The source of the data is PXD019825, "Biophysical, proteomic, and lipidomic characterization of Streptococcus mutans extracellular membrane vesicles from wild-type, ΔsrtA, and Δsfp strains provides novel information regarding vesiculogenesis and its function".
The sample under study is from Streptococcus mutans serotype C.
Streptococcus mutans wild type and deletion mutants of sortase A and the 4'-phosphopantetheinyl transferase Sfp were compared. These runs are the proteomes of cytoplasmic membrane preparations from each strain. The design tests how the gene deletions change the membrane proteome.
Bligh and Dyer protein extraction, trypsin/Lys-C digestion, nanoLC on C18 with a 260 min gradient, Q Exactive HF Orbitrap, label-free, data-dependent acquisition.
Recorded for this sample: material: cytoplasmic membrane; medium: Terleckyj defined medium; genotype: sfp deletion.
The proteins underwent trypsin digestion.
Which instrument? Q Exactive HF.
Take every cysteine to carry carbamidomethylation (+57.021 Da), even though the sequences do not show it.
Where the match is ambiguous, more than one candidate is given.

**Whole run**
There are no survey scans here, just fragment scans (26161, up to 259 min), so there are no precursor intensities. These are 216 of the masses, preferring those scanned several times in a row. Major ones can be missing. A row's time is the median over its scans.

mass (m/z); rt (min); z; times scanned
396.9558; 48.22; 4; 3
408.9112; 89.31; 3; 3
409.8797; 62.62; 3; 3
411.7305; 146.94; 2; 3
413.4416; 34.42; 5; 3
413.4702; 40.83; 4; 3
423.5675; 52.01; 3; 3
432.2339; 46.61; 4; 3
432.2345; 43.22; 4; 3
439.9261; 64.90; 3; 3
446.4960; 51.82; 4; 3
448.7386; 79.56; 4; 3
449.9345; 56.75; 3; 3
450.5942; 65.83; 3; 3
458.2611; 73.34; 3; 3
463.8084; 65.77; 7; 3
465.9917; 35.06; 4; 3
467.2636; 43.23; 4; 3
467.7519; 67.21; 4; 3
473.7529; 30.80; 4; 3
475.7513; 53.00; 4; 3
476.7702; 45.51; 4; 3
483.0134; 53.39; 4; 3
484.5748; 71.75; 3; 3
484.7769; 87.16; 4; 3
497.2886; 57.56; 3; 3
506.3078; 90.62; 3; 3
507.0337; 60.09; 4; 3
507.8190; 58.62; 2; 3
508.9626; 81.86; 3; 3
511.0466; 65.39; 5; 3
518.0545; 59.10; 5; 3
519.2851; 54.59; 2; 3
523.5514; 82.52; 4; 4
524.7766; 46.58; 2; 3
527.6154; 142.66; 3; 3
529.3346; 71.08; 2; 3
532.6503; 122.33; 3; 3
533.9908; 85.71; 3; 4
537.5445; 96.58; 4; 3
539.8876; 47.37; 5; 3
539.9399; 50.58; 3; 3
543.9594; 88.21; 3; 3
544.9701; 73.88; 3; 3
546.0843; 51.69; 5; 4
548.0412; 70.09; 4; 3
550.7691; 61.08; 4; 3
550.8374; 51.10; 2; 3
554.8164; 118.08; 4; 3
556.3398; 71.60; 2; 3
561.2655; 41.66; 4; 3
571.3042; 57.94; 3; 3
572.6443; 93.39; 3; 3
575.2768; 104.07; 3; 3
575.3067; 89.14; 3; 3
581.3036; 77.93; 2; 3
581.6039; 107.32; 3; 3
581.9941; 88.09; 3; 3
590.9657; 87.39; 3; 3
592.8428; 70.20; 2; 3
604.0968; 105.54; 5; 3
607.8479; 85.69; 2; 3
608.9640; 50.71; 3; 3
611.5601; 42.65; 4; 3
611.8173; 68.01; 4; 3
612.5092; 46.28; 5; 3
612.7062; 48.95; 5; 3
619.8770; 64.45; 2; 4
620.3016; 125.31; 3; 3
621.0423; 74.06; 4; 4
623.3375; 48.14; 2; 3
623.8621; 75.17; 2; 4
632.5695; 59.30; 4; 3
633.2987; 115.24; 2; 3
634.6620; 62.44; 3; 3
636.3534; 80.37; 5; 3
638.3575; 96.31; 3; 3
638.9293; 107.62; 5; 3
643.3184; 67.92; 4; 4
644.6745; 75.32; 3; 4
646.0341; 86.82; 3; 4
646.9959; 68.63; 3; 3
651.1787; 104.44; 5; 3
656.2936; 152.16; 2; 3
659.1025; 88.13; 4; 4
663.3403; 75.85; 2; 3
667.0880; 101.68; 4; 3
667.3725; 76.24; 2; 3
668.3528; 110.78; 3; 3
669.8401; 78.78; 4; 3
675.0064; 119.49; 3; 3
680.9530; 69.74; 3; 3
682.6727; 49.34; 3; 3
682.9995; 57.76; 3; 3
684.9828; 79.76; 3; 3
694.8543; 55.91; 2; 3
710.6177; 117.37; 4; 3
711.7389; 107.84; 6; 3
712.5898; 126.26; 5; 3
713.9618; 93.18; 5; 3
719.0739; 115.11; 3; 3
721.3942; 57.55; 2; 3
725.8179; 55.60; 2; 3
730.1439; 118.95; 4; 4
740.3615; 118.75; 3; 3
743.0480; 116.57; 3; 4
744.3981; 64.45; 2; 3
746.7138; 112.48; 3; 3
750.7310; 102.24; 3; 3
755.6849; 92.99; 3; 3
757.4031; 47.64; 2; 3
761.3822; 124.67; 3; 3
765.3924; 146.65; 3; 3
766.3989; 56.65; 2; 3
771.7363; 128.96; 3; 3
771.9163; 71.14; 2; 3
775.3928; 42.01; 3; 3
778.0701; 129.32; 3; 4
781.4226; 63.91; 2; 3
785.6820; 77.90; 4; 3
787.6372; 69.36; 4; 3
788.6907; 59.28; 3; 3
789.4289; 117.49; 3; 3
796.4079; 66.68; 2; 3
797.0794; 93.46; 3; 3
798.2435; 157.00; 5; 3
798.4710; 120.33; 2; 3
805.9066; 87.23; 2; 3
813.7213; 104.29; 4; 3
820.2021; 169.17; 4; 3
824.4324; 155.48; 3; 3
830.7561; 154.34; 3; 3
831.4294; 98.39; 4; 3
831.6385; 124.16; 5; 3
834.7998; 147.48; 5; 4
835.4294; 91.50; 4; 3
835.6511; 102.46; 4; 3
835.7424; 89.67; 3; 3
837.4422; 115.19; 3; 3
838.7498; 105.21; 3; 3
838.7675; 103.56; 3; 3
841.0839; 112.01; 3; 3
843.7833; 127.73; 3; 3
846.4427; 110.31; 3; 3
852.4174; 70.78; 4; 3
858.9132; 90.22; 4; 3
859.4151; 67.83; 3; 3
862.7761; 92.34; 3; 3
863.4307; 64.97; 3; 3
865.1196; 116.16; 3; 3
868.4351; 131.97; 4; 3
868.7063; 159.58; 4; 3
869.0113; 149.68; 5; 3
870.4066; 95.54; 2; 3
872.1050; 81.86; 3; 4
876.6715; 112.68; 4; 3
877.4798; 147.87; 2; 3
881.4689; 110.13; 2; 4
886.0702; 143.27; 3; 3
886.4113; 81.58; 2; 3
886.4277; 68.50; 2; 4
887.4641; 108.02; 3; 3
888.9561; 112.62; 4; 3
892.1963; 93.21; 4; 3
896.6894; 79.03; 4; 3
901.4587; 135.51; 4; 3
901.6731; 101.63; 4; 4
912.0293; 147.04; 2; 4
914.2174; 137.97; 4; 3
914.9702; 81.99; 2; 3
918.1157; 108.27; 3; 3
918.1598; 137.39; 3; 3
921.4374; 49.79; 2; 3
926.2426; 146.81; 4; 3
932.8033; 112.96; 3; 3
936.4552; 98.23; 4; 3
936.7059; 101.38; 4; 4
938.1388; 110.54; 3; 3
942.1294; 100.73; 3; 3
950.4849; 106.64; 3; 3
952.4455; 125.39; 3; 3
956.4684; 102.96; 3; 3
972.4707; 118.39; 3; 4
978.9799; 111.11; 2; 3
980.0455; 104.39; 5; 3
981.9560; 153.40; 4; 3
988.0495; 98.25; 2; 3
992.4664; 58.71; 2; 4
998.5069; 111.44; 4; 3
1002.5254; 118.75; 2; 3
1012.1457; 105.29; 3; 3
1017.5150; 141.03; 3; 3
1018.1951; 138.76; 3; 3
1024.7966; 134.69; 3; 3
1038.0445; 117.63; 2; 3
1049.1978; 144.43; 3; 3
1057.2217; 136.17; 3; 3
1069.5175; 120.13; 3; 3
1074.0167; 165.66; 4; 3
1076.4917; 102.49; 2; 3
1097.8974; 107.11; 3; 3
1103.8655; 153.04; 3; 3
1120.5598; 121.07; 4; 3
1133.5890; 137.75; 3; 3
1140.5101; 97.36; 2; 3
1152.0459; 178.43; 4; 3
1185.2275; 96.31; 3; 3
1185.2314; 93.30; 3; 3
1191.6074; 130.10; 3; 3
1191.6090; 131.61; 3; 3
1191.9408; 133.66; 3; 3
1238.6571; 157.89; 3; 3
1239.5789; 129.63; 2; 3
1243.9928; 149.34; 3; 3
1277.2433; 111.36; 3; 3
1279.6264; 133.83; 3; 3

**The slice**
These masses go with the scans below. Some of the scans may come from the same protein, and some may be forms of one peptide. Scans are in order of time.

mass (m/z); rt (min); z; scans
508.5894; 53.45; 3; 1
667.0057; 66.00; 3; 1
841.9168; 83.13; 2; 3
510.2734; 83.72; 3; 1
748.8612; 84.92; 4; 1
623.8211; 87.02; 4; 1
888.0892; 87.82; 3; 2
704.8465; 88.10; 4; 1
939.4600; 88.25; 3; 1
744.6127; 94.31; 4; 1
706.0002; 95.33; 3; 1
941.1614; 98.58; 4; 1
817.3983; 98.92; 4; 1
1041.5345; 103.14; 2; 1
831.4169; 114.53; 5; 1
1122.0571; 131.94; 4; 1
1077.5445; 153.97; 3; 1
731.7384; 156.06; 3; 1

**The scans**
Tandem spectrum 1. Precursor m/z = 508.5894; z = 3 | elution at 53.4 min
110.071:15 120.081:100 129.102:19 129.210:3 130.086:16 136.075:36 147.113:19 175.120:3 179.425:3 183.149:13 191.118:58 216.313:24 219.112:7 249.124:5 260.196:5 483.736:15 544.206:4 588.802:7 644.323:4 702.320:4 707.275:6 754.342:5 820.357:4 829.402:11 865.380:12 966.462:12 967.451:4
Potential peptides:
* AFEPIHGDAYYIK 99%
Source protein: NAD-dependent succinate-semialdehyde dehydrogenase (IGS65_007430, A0AAX1K196)
Fragment assignments:
  120.08 imm F
  191.12 a2
  136.08 imm Y
  129.10 y1-H2O
  147.11 y1
  130.09 y1-NH3
  483.74 y8(2+)
  110.07 imm H
  966.46 y8
  829.40 y7
  588.80 y10(2+)
  219.11 b2
  260.20 y2
  644.32 y11-H2O(2+)

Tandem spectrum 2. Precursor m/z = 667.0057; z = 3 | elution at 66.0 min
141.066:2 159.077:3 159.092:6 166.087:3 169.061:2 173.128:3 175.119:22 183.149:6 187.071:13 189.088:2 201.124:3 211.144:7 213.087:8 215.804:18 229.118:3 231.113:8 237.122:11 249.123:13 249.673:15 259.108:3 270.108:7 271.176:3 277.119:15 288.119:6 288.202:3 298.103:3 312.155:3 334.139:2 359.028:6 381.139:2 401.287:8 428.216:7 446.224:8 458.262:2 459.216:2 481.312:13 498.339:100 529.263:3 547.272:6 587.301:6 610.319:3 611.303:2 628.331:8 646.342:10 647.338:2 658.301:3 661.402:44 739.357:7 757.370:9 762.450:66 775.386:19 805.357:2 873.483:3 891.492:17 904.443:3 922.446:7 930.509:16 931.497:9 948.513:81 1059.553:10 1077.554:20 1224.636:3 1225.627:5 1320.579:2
Potential peptides:
* TSKETVEFEGETYPLIR 99%
Source protein: Large ribosomal subunit protein bL31B (rpmE2, Q8DTN5)
Fragment assignments:
  498.34 y4
  948.51 y8
  762.45 y6
  661.40 y5
  175.12 y1
  1077.55 y9
  775.39 b7
  891.49 y7
  930.51 y8-H2O
  277.12 internal-EF
  249.67 y4(2+)
  187.07 internal-EG
  249.12 internal-EF-CO
  481.31 y4-NH3
  1059.55 y9-H2O
  646.34 b6
  757.37 b7-H2O
  401.29 y3
  446.22 b4
  628.33 b6-H2O
  270.11 internal-GET-H2O
  922.45 b8
  211.14 internal-PL
  428.22 b4-H2O
  288.12 internal-GET
  183.15 internal-PL-CO
  547.27 b5
  159.09 b3(2+)
  288.20 y2
  201.12 internal-TV
  259.11 internal-EF-H2O
  904.44 b8-H2O
  173.13 internal-TV-CO
  529.26 b5-H2O
  873.48 y7-H2O
  159.08 internal-EG-CO
  229.12 internal-VE
  271.18 y2-NH3
  458.26 internal-KETV
  169.06 internal-EG-H2O
  189.09 b2
  334.14 internal-FEG

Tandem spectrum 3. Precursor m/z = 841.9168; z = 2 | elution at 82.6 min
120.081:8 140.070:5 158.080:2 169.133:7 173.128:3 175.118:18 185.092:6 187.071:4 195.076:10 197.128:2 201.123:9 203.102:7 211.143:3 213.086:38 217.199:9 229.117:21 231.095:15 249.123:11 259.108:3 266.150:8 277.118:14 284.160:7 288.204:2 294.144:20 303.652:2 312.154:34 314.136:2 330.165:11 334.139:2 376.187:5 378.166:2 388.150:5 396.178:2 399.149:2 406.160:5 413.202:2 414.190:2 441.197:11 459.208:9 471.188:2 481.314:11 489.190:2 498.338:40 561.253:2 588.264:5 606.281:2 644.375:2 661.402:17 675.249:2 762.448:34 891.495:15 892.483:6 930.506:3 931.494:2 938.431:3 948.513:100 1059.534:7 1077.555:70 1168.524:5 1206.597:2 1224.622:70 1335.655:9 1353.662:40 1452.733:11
Compared with scan 2, the neutral mass is about 316.18 Da lighter. Shared peaks include that scan's y1, y2, y4, y5, y6, y7, y8 and y9. Moved by the same mass: that scan's b5 to 231.10 (b2 here), b6 to 330.17 (b3 here), b7 to 459.21 (b4 here), b8 to 606.28 (b5 here).
Potential peptides:
* ETVEFEGETYPLIR 99%
Source protein: Large ribosomal subunit protein bL31B (rpmE2, Q8DTN5)
Fragment assignments:
  948.51 y8
  1224.62 y10
  1077.56 y9
  1353.66 y11
  498.34 y4
  213.09 b2-H2O
  312.15 b3-H2O
  762.45 y6
  229.12 internal-VE
  175.12 y1
  661.40 y5
  231.10 b2
  891.50 y7
  277.12 internal-EF
  441.20 b4-H2O
  249.12 internal-EF-CO
  1452.73 y12
  330.17 b3
  481.31 y4-NH3
  201.12 internal-TV
  1335.66 y11-H2O
  459.21 b4
  120.08 imm F
  203.10 a2
  588.26 b5-H2O
  406.16 internal-EFE
  376.19 internal-VEF
  388.15 internal-EFE-H2O
  187.07 internal-EG
  211.14 internal-PL
  930.51 y8-H2O
  173.13 internal-TV-CO
  259.11 internal-EF-H2O
  288.20 y2
  334.14 internal-FEG
  931.49 y8-NH3
  606.28 b5
  644.38 y5-NH3

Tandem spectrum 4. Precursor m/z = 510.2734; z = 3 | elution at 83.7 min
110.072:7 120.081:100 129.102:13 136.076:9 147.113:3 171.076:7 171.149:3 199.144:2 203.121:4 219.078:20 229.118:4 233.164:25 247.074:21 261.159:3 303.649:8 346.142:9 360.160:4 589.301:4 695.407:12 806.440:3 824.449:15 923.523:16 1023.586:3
Potential peptides:
* FLDMVVETFKTAK 90%
Source protein: NAD-dependent succinate-semialdehyde dehydrogenase (IGS65_007430, A0AAX1K196)
Fragment assignments:
  120.08 imm F
  233.16 a2
  247.07 internal-DM
  219.08 internal-DM-CO
  923.52 y8
  824.45 y7
  129.10 y1-H2O
  695.41 y6
  346.14 internal-DMV
  229.12 internal-LD
  360.16 internal-LDM
  261.16 b2
  171.15 internal-VV-CO
  806.44 y7-H2O
  147.11 y1
  199.14 internal-VV

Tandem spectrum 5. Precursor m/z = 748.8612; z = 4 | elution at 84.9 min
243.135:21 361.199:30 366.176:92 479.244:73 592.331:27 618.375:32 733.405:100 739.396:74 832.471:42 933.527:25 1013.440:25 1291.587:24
Potential peptides:
* DIHPEYRPVVFM[Oxidation]DTSTGYQFLSGSTK at M+1 60%
* other 40%
Source protein: Large ribosomal subunit protein bL31B (rpmE2, Q8DTN5), if the peptide is right
Fragment assignments:
  366.18 b3
  739.40 y7
  479.24 y5
  361.20 y7-H2O(2+)
  592.33 y6
  1291.59 b22-H2O(2+)

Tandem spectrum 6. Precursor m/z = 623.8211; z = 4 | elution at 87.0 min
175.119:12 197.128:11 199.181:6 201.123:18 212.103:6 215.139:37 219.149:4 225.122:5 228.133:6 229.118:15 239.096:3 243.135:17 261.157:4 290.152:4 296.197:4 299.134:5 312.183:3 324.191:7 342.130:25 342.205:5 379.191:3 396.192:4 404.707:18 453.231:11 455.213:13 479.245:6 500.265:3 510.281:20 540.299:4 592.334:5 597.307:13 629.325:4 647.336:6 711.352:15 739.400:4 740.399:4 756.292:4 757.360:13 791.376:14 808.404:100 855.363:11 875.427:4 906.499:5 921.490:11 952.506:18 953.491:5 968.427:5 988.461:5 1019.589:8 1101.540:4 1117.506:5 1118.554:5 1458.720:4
Potential peptides:
* ELVELEKEFPEDILPNSPTHR 99%
Source protein: DNA ligase (ligA, Q8DT49)
Fragment assignments:
  808.40 y7
  215.14 a2
  342.13 internal-PED
  510.28 y4
  404.71 y7(2+)
  952.51 b8-H2O
  201.12 internal-VE-CO
  243.14 b2
  711.35 y6
  229.12 internal-VE
  791.38 y7-NH3
  455.21 internal-PEDI
  597.31 y5
  175.12 y1
  921.49 y8
  453.23 b4-H2O
  324.19 b3-H2O
  212.10 internal-PN
  225.12 b2-H2O
  299.13 internal-PNS
  342.21 b3
  953.49 b8-NH3
  290.15 y5-H2O(2+)
  1458.72 b12
  396.19 y3-NH3
  312.18 y2

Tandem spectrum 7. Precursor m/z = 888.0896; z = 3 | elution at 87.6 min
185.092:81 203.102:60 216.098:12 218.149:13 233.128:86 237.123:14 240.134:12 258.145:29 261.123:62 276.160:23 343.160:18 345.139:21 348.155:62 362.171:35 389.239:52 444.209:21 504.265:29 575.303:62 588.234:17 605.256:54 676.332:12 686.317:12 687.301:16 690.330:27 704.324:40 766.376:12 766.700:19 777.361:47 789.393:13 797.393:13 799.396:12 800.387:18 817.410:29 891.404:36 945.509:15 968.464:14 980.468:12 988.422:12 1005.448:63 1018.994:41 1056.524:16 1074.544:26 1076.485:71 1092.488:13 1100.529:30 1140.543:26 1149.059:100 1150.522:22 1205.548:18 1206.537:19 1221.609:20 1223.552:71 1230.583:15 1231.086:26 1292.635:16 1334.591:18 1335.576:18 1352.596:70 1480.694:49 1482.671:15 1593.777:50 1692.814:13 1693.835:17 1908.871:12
Potential peptides:
* TTYPYTNEVLKEFANNSDADLEK 99%
Source protein: NAD-dependent succinate-semialdehyde dehydrogenase (IGS65_007430, A0AAX1K196)
Fragment assignments:
  1149.06 y20(2+)
  233.13 internal-YP-CO
  185.09 b2-H2O
  1223.55 y11
  1076.49 y10
  1352.60 y12
  1005.45 y9
  575.30 y5
  348.16 b3-H2O
  261.12 internal-YP
  203.10 b2
  605.26 internal-PYTNE
  389.24 y3
  1593.78 y14
  1480.69 y13
  777.36 y7
  1018.99 y18(2+)
  704.32 internal-PYTNEV
  891.40 y8
  362.17 internal-TYP
  1100.53 y19(2+)
  258.15 y2-H2O
  504.27 y4
  690.33 y6
  1140.54 y20-NH3(2+)
  1231.09 y21(2+)+i
  345.14 internal-TNE
  444.21 internal-TNEV
  1206.54 y11-NH3
  1335.58 y12-NH3
  1334.59 y12-H2O
  343.16 internal-NEV
  1205.55 y11-H2O
  1230.58 y21(2+)
  968.46 y17(2+)
  797.39 y14(2+)
  988.42 y9-NH3
  216.10 internal-TN

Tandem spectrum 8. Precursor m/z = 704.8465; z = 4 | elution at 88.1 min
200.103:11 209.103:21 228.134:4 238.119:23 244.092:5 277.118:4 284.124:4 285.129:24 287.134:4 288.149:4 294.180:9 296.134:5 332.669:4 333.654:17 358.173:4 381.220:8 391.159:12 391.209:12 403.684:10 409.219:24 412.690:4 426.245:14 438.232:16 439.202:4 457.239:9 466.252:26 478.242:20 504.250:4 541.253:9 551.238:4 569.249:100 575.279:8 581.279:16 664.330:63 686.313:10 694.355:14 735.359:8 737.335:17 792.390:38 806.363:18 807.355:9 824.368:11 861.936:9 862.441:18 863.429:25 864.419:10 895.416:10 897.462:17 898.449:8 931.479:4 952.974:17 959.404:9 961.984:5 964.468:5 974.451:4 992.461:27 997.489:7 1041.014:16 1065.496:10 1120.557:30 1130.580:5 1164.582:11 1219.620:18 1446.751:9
Potential peptides:
* HASICPASAQAFENLVKEAGAPEGSFK 99%
Source protein: NAD-dependent succinate-semialdehyde dehydrogenase (IGS65_007430, A0AAX1K196)
Fragment assignments:
  569.25 b5
  664.33 y6
  792.39 y8
  1120.56 y11
  992.46 y10
  863.43 y9
  285.13 b5(2+)
  409.22 b4
  209.10 b2
  1219.62 y12
  862.44 y16(2+)+i
  806.36 b8-H2O
  737.34 b7
  952.97 y18-NH3(2+)
  333.65 b6(2+)
  897.46 y17(2+)
  438.23 y4
  391.16 internal-FEN
  391.21 b4-H2O
  200.10 internal-AQ
  824.37 b8
  895.42 b9
  403.68 b8-H2O(2+)
  294.18 y2
  861.94 y16(2+)
  1446.75 y14
  541.25 a5
  735.36 y7
  381.22 y3
  296.13 b3
  244.09 internal-EN
  412.69 b8(2+)
  439.20 b9-H2O(2+)
  284.12 internal-PEG
  277.12 internal-FE
  287.13 internal-SAQ
  551.24 b5-H2O
  228.13 internal-NL
  332.67 y6(2+)
  974.45 y10-H2O
  358.17 internal-ASAQ

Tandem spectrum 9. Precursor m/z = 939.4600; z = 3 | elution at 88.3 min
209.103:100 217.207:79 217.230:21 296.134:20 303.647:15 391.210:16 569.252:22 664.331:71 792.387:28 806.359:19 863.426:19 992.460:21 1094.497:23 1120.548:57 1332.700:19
The same neutral mass as scan 8, in a different charge state and at about the same time. Shared peaks include scan 8's b2, b3, b5, y6, y8, y9, y10 and y11.
Potential peptides:
* HASICPASAQAFENLVKEAGAPEGSFK 90%
Source protein: NAD-dependent succinate-semialdehyde dehydrogenase (IGS65_007430, A0AAX1K196)
Fragment assignments:
  209.10 b2
  664.33 y6
  1120.55 y11
  792.39 y8
  1094.50 b11
  569.25 b5
  992.46 y10
  296.13 b3
  806.36 b8-H2O
  863.43 y9
  1332.70 y13
  391.21 b4-H2O

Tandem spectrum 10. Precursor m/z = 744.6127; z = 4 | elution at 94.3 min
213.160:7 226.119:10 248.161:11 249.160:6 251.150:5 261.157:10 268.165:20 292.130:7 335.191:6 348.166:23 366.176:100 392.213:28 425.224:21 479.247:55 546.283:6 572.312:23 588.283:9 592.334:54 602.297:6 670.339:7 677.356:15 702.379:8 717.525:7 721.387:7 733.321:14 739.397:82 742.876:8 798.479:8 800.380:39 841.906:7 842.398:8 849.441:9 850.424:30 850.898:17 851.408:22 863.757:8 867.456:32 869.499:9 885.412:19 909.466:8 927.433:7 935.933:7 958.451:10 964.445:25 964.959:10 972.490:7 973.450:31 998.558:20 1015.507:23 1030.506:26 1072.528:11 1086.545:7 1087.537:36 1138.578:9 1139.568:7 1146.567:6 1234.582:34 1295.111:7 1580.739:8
Potential peptides:
* DIHPEYRPVVFMDTSTGYQFLSGSTK 99%
Source protein: Large ribosomal subunit protein bL31B (rpmE2, Q8DTN5)
Fragment assignments:
  366.18 b3
  739.40 y7
  479.25 y5
  592.33 y6
  800.38 b13(2+)
  1087.54 y10
  867.46 y8
  973.45 b17(2+)
  850.42 y8-NH3
  392.21 y4
  1030.51 y9
  964.45 b17-H2O(2+)
  348.17 b3-H2O
  851.41 b14(2+)+i
  425.22 y8-H2O(2+)
  885.41 y16(2+)
  850.90 b14(2+)
  677.36 b11(2+)
  248.16 y2
  964.96 b17-NH3(2+)
  261.16 internal-FL
  849.44 y8-H2O
  742.88 b12(2+)
  842.40 b14-NH3(2+)
  292.13 internal-YQ
  935.93 b16-H2O(2+)
  721.39 y7-H2O
  841.91 b14-H2O(2+)
  335.19 y3
  251.15 internal-IH

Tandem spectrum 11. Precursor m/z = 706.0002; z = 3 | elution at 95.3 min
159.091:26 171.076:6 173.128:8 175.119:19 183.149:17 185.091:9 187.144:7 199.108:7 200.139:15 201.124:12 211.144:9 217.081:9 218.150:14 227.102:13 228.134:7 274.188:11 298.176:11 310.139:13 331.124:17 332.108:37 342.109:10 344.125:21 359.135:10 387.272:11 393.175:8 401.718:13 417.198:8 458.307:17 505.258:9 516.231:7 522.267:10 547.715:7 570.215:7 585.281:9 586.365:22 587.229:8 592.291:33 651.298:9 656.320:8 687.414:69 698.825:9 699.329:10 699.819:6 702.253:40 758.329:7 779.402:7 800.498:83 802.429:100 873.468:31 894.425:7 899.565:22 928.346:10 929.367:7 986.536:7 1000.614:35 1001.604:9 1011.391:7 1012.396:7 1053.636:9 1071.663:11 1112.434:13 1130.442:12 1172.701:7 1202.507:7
Potential peptides:
* WGDPMDPETTLAPLSSAEAK 99%
Source protein: NAD-dependent succinate-semialdehyde dehydrogenase (IGS65_007430, A0AAX1K196)
Fragment assignments:
  802.43 y8
  702.25 b6
  592.29 y6
  873.47 y9
  159.09 imm W
  344.13 internal-DPM
  200.14 y2-H2O
  218.15 y2
  1112.43 b10-H2O
  401.72 y8(2+)
  1130.44 b10
  201.12 y2-NH3
  298.18 internal-PLS
  928.35 b8
  359.14 b3
  505.26 y5
  587.23 b5
  986.54 y10
  1012.40 b9-H2O+i
  1011.39 b9-H2O

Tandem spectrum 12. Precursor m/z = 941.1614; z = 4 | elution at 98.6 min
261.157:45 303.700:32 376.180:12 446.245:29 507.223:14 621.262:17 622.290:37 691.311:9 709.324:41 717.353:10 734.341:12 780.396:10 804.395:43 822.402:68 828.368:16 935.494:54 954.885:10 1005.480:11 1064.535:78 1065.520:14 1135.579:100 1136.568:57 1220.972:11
Potential peptides: not identified

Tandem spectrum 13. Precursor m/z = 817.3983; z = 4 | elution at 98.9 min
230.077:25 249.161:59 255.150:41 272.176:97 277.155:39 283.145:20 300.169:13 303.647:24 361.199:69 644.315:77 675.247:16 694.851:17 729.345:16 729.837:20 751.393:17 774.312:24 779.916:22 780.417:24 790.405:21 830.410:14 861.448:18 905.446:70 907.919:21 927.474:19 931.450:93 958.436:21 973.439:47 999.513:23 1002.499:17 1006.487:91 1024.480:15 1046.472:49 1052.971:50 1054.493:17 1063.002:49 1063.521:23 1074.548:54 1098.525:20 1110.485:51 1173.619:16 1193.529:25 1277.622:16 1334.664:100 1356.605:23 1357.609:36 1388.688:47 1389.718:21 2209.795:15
Potential peptides:
* VDTEEEAIALANDSSYGLGGTVFSKDLEHAK 90%
Source protein: NAD-dependent succinate-semialdehyde dehydrogenase (IGS65_007430, A0AAX1K196)
Fragment assignments:
  1074.55 y9
  1063.00 y20(2+)
  1388.69 y13
  780.42 y15(2+)+i
  774.31 b7
  779.92 y15(2+)
  958.44 b9
  1098.53 y21(2+)
  927.47 y8
  861.45 y16(2+)
  1054.49 y20-NH3(2+)
  751.39 y14(2+)
  694.85 y13(2+)
  1173.62 y10

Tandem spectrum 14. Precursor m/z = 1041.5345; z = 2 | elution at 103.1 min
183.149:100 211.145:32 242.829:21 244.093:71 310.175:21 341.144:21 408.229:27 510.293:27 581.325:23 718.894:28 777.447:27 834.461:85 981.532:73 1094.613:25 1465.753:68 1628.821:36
Potential peptides:
* ENPIYNQEIFGPVASIYK 99%
Source protein: NAD-dependent succinate-semialdehyde dehydrogenase (IGS65_007430, A0AAX1K196)
Fragment assignments:
  183.15 internal-PI-CO
  834.46 y8
  981.53 y9
  244.09 b2
  1465.75 y13
  1628.82 y14
  211.15 internal-PI
  777.45 y7
  510.29 y4
  1094.61 y10
  581.33 y5
  341.14 b3
  310.18 y2

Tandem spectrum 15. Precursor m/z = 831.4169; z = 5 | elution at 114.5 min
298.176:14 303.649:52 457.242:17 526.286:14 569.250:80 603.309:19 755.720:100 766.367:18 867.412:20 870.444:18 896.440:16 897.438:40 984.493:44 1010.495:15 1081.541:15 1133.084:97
Potential peptides:
* HASICPASAQAFENLVKEAGAPEGSFKNLFLTYDQVNK at M+1 50%
* other 50%
Source protein: NAD-dependent succinate-semialdehyde dehydrogenase (IGS65_007430, A0AAX1K196), if the peptide is right
Fragment assignments:
  569.25 b5
  867.41 y7
  603.31 y5
  766.37 y6

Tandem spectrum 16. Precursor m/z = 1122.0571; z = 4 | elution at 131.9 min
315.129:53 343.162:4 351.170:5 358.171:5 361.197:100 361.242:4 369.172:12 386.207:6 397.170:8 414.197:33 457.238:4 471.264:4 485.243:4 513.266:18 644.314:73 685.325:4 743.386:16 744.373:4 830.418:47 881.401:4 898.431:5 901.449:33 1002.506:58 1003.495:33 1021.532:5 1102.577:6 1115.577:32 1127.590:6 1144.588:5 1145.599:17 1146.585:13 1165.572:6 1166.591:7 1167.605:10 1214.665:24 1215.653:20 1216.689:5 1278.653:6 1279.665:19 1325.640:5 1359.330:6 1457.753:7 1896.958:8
Potential peptides: unassigned

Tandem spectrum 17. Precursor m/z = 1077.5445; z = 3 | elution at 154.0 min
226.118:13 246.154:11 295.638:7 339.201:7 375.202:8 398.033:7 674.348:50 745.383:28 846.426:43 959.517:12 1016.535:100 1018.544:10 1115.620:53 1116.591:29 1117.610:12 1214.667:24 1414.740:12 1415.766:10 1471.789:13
Potential peptides:
* SMQTYTAFFNTEPQLGSLVVGITAGLEEAR 90%
Source protein: PTS system mannose/fructose/sorbose family transporter subunit IID (IGS65_008850, A0AAX1K1Z8)
Fragment assignments:
  1016.54 y10
  1115.62 y11
  674.35 y6
  846.43 y8
  745.38 y7
  1214.67 y12
  226.12 internal-PQ
  1471.79 y15
  959.52 y9
  246.15 y2
  375.20 y3
  339.20 internal-PQL

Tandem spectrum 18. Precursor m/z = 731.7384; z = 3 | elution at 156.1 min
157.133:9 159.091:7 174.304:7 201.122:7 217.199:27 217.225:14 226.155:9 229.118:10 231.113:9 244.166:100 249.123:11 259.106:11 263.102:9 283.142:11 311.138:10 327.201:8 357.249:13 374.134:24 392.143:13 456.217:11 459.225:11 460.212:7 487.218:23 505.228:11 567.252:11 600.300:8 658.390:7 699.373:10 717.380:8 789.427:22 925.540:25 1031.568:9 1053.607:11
Potential peptides:
* EFDLLVYFLQNQNVILPK 90%
Source protein: Response regulator transcription factor (IGS65_002625, A0AAX1K4K9)
Fragment assignments:
  244.17 y2
  925.54 y8
  374.13 b3-H2O
  487.22 b4-H2O
  357.25 y3
  392.14 b3
  259.11 b2-H2O
  249.12 a2
  505.23 b4
  283.14 internal-YF-CO
  1053.61 y9
  456.22 internal-NQNV
  311.14 internal-YF
  229.12 internal-DL
  699.37 b6-H2O
  263.10 internal-FD
  226.16 y2-H2O
  600.30 b5-H2O
  717.38 b6
  327.20 internal-NVI
  201.12 internal-DL-CO

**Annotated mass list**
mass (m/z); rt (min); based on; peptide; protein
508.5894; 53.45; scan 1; AFEPIHGDAYYIK; NAD-dependent succinate-semialdehyde dehydrogenase (A0AAX1K196)
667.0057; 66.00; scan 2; TSKETVEFEGETYPLIR; rpmE2
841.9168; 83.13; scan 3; ETVEFEGETYPLIR; rpmE2
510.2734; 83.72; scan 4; FLDMVVETFKTAK; NAD-dependent succinate-semialdehyde dehydrogenase (A0AAX1K196)
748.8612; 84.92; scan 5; DIHPEYRPVVFM[Oxidation]DTSTGYQFLSGSTK at M+1 (uncertain); rpmE2, if the peptide is right
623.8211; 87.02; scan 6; ELVELEKEFPEDILPNSPTHR; ligA
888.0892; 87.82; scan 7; TTYPYTNEVLKEFANNSDADLEK; NAD-dependent succinate-semialdehyde dehydrogenase (A0AAX1K196)
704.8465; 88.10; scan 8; HASICPASAQAFENLVKEAGAPEGSFK; NAD-dependent succinate-semialdehyde dehydrogenase (A0AAX1K196)
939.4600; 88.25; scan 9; HASICPASAQAFENLVKEAGAPEGSFK; NAD-dependent succinate-semialdehyde dehydrogenase (A0AAX1K196)
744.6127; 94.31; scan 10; DIHPEYRPVVFMDTSTGYQFLSGSTK; rpmE2
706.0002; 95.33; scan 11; WGDPMDPETTLAPLSSAEAK; NAD-dependent succinate-semialdehyde dehydrogenase (A0AAX1K196)
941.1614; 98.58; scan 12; not assigned; -
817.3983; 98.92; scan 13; VDTEEEAIALANDSSYGLGGTVFSKDLEHAK; NAD-dependent succinate-semialdehyde dehydrogenase (A0AAX1K196)
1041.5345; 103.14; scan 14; ENPIYNQEIFGPVASIYK; NAD-dependent succinate-semialdehyde dehydrogenase (A0AAX1K196)
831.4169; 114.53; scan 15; HASICPASAQAFENLVKEAGAPEGSFKNLFLTYDQVNK at M+1 (uncertain); NAD-dependent succinate-semialdehyde dehydrogenase (A0AAX1K196), if the peptide is right
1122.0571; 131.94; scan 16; not assigned; -
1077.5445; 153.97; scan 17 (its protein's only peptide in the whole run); SMQTYTAFFNTEPQLGSLVVGITAGLEEAR; PTS system mannose/fructose/sorbose family transporter subunit IID (A0AAX1K1Z8) (rests on one peptide)
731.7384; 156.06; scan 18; EFDLLVYFLQNQNVILPK; Response regulator transcription factor (A0AAX1K4K9)

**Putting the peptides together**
- Scans 1, 4, 7, 8, 9, 11, 13 and 14: 7 peptides of NAD-dependent succinate-semialdehyde dehydrogenase (IGS65_007430, A0AAX1K196). These scans cover residues 5-27, 107-119, 156-182, 280-312 and 354-402 of its 458 residues. Scan 15 may belong here too.
- Scans 2, 3 and 10: 3 peptides of Large ribosomal subunit protein bL31B (rpmE2, Q8DTN5). These scans cover residues 4-46 of its 80 residues. Scan 5 may belong here too.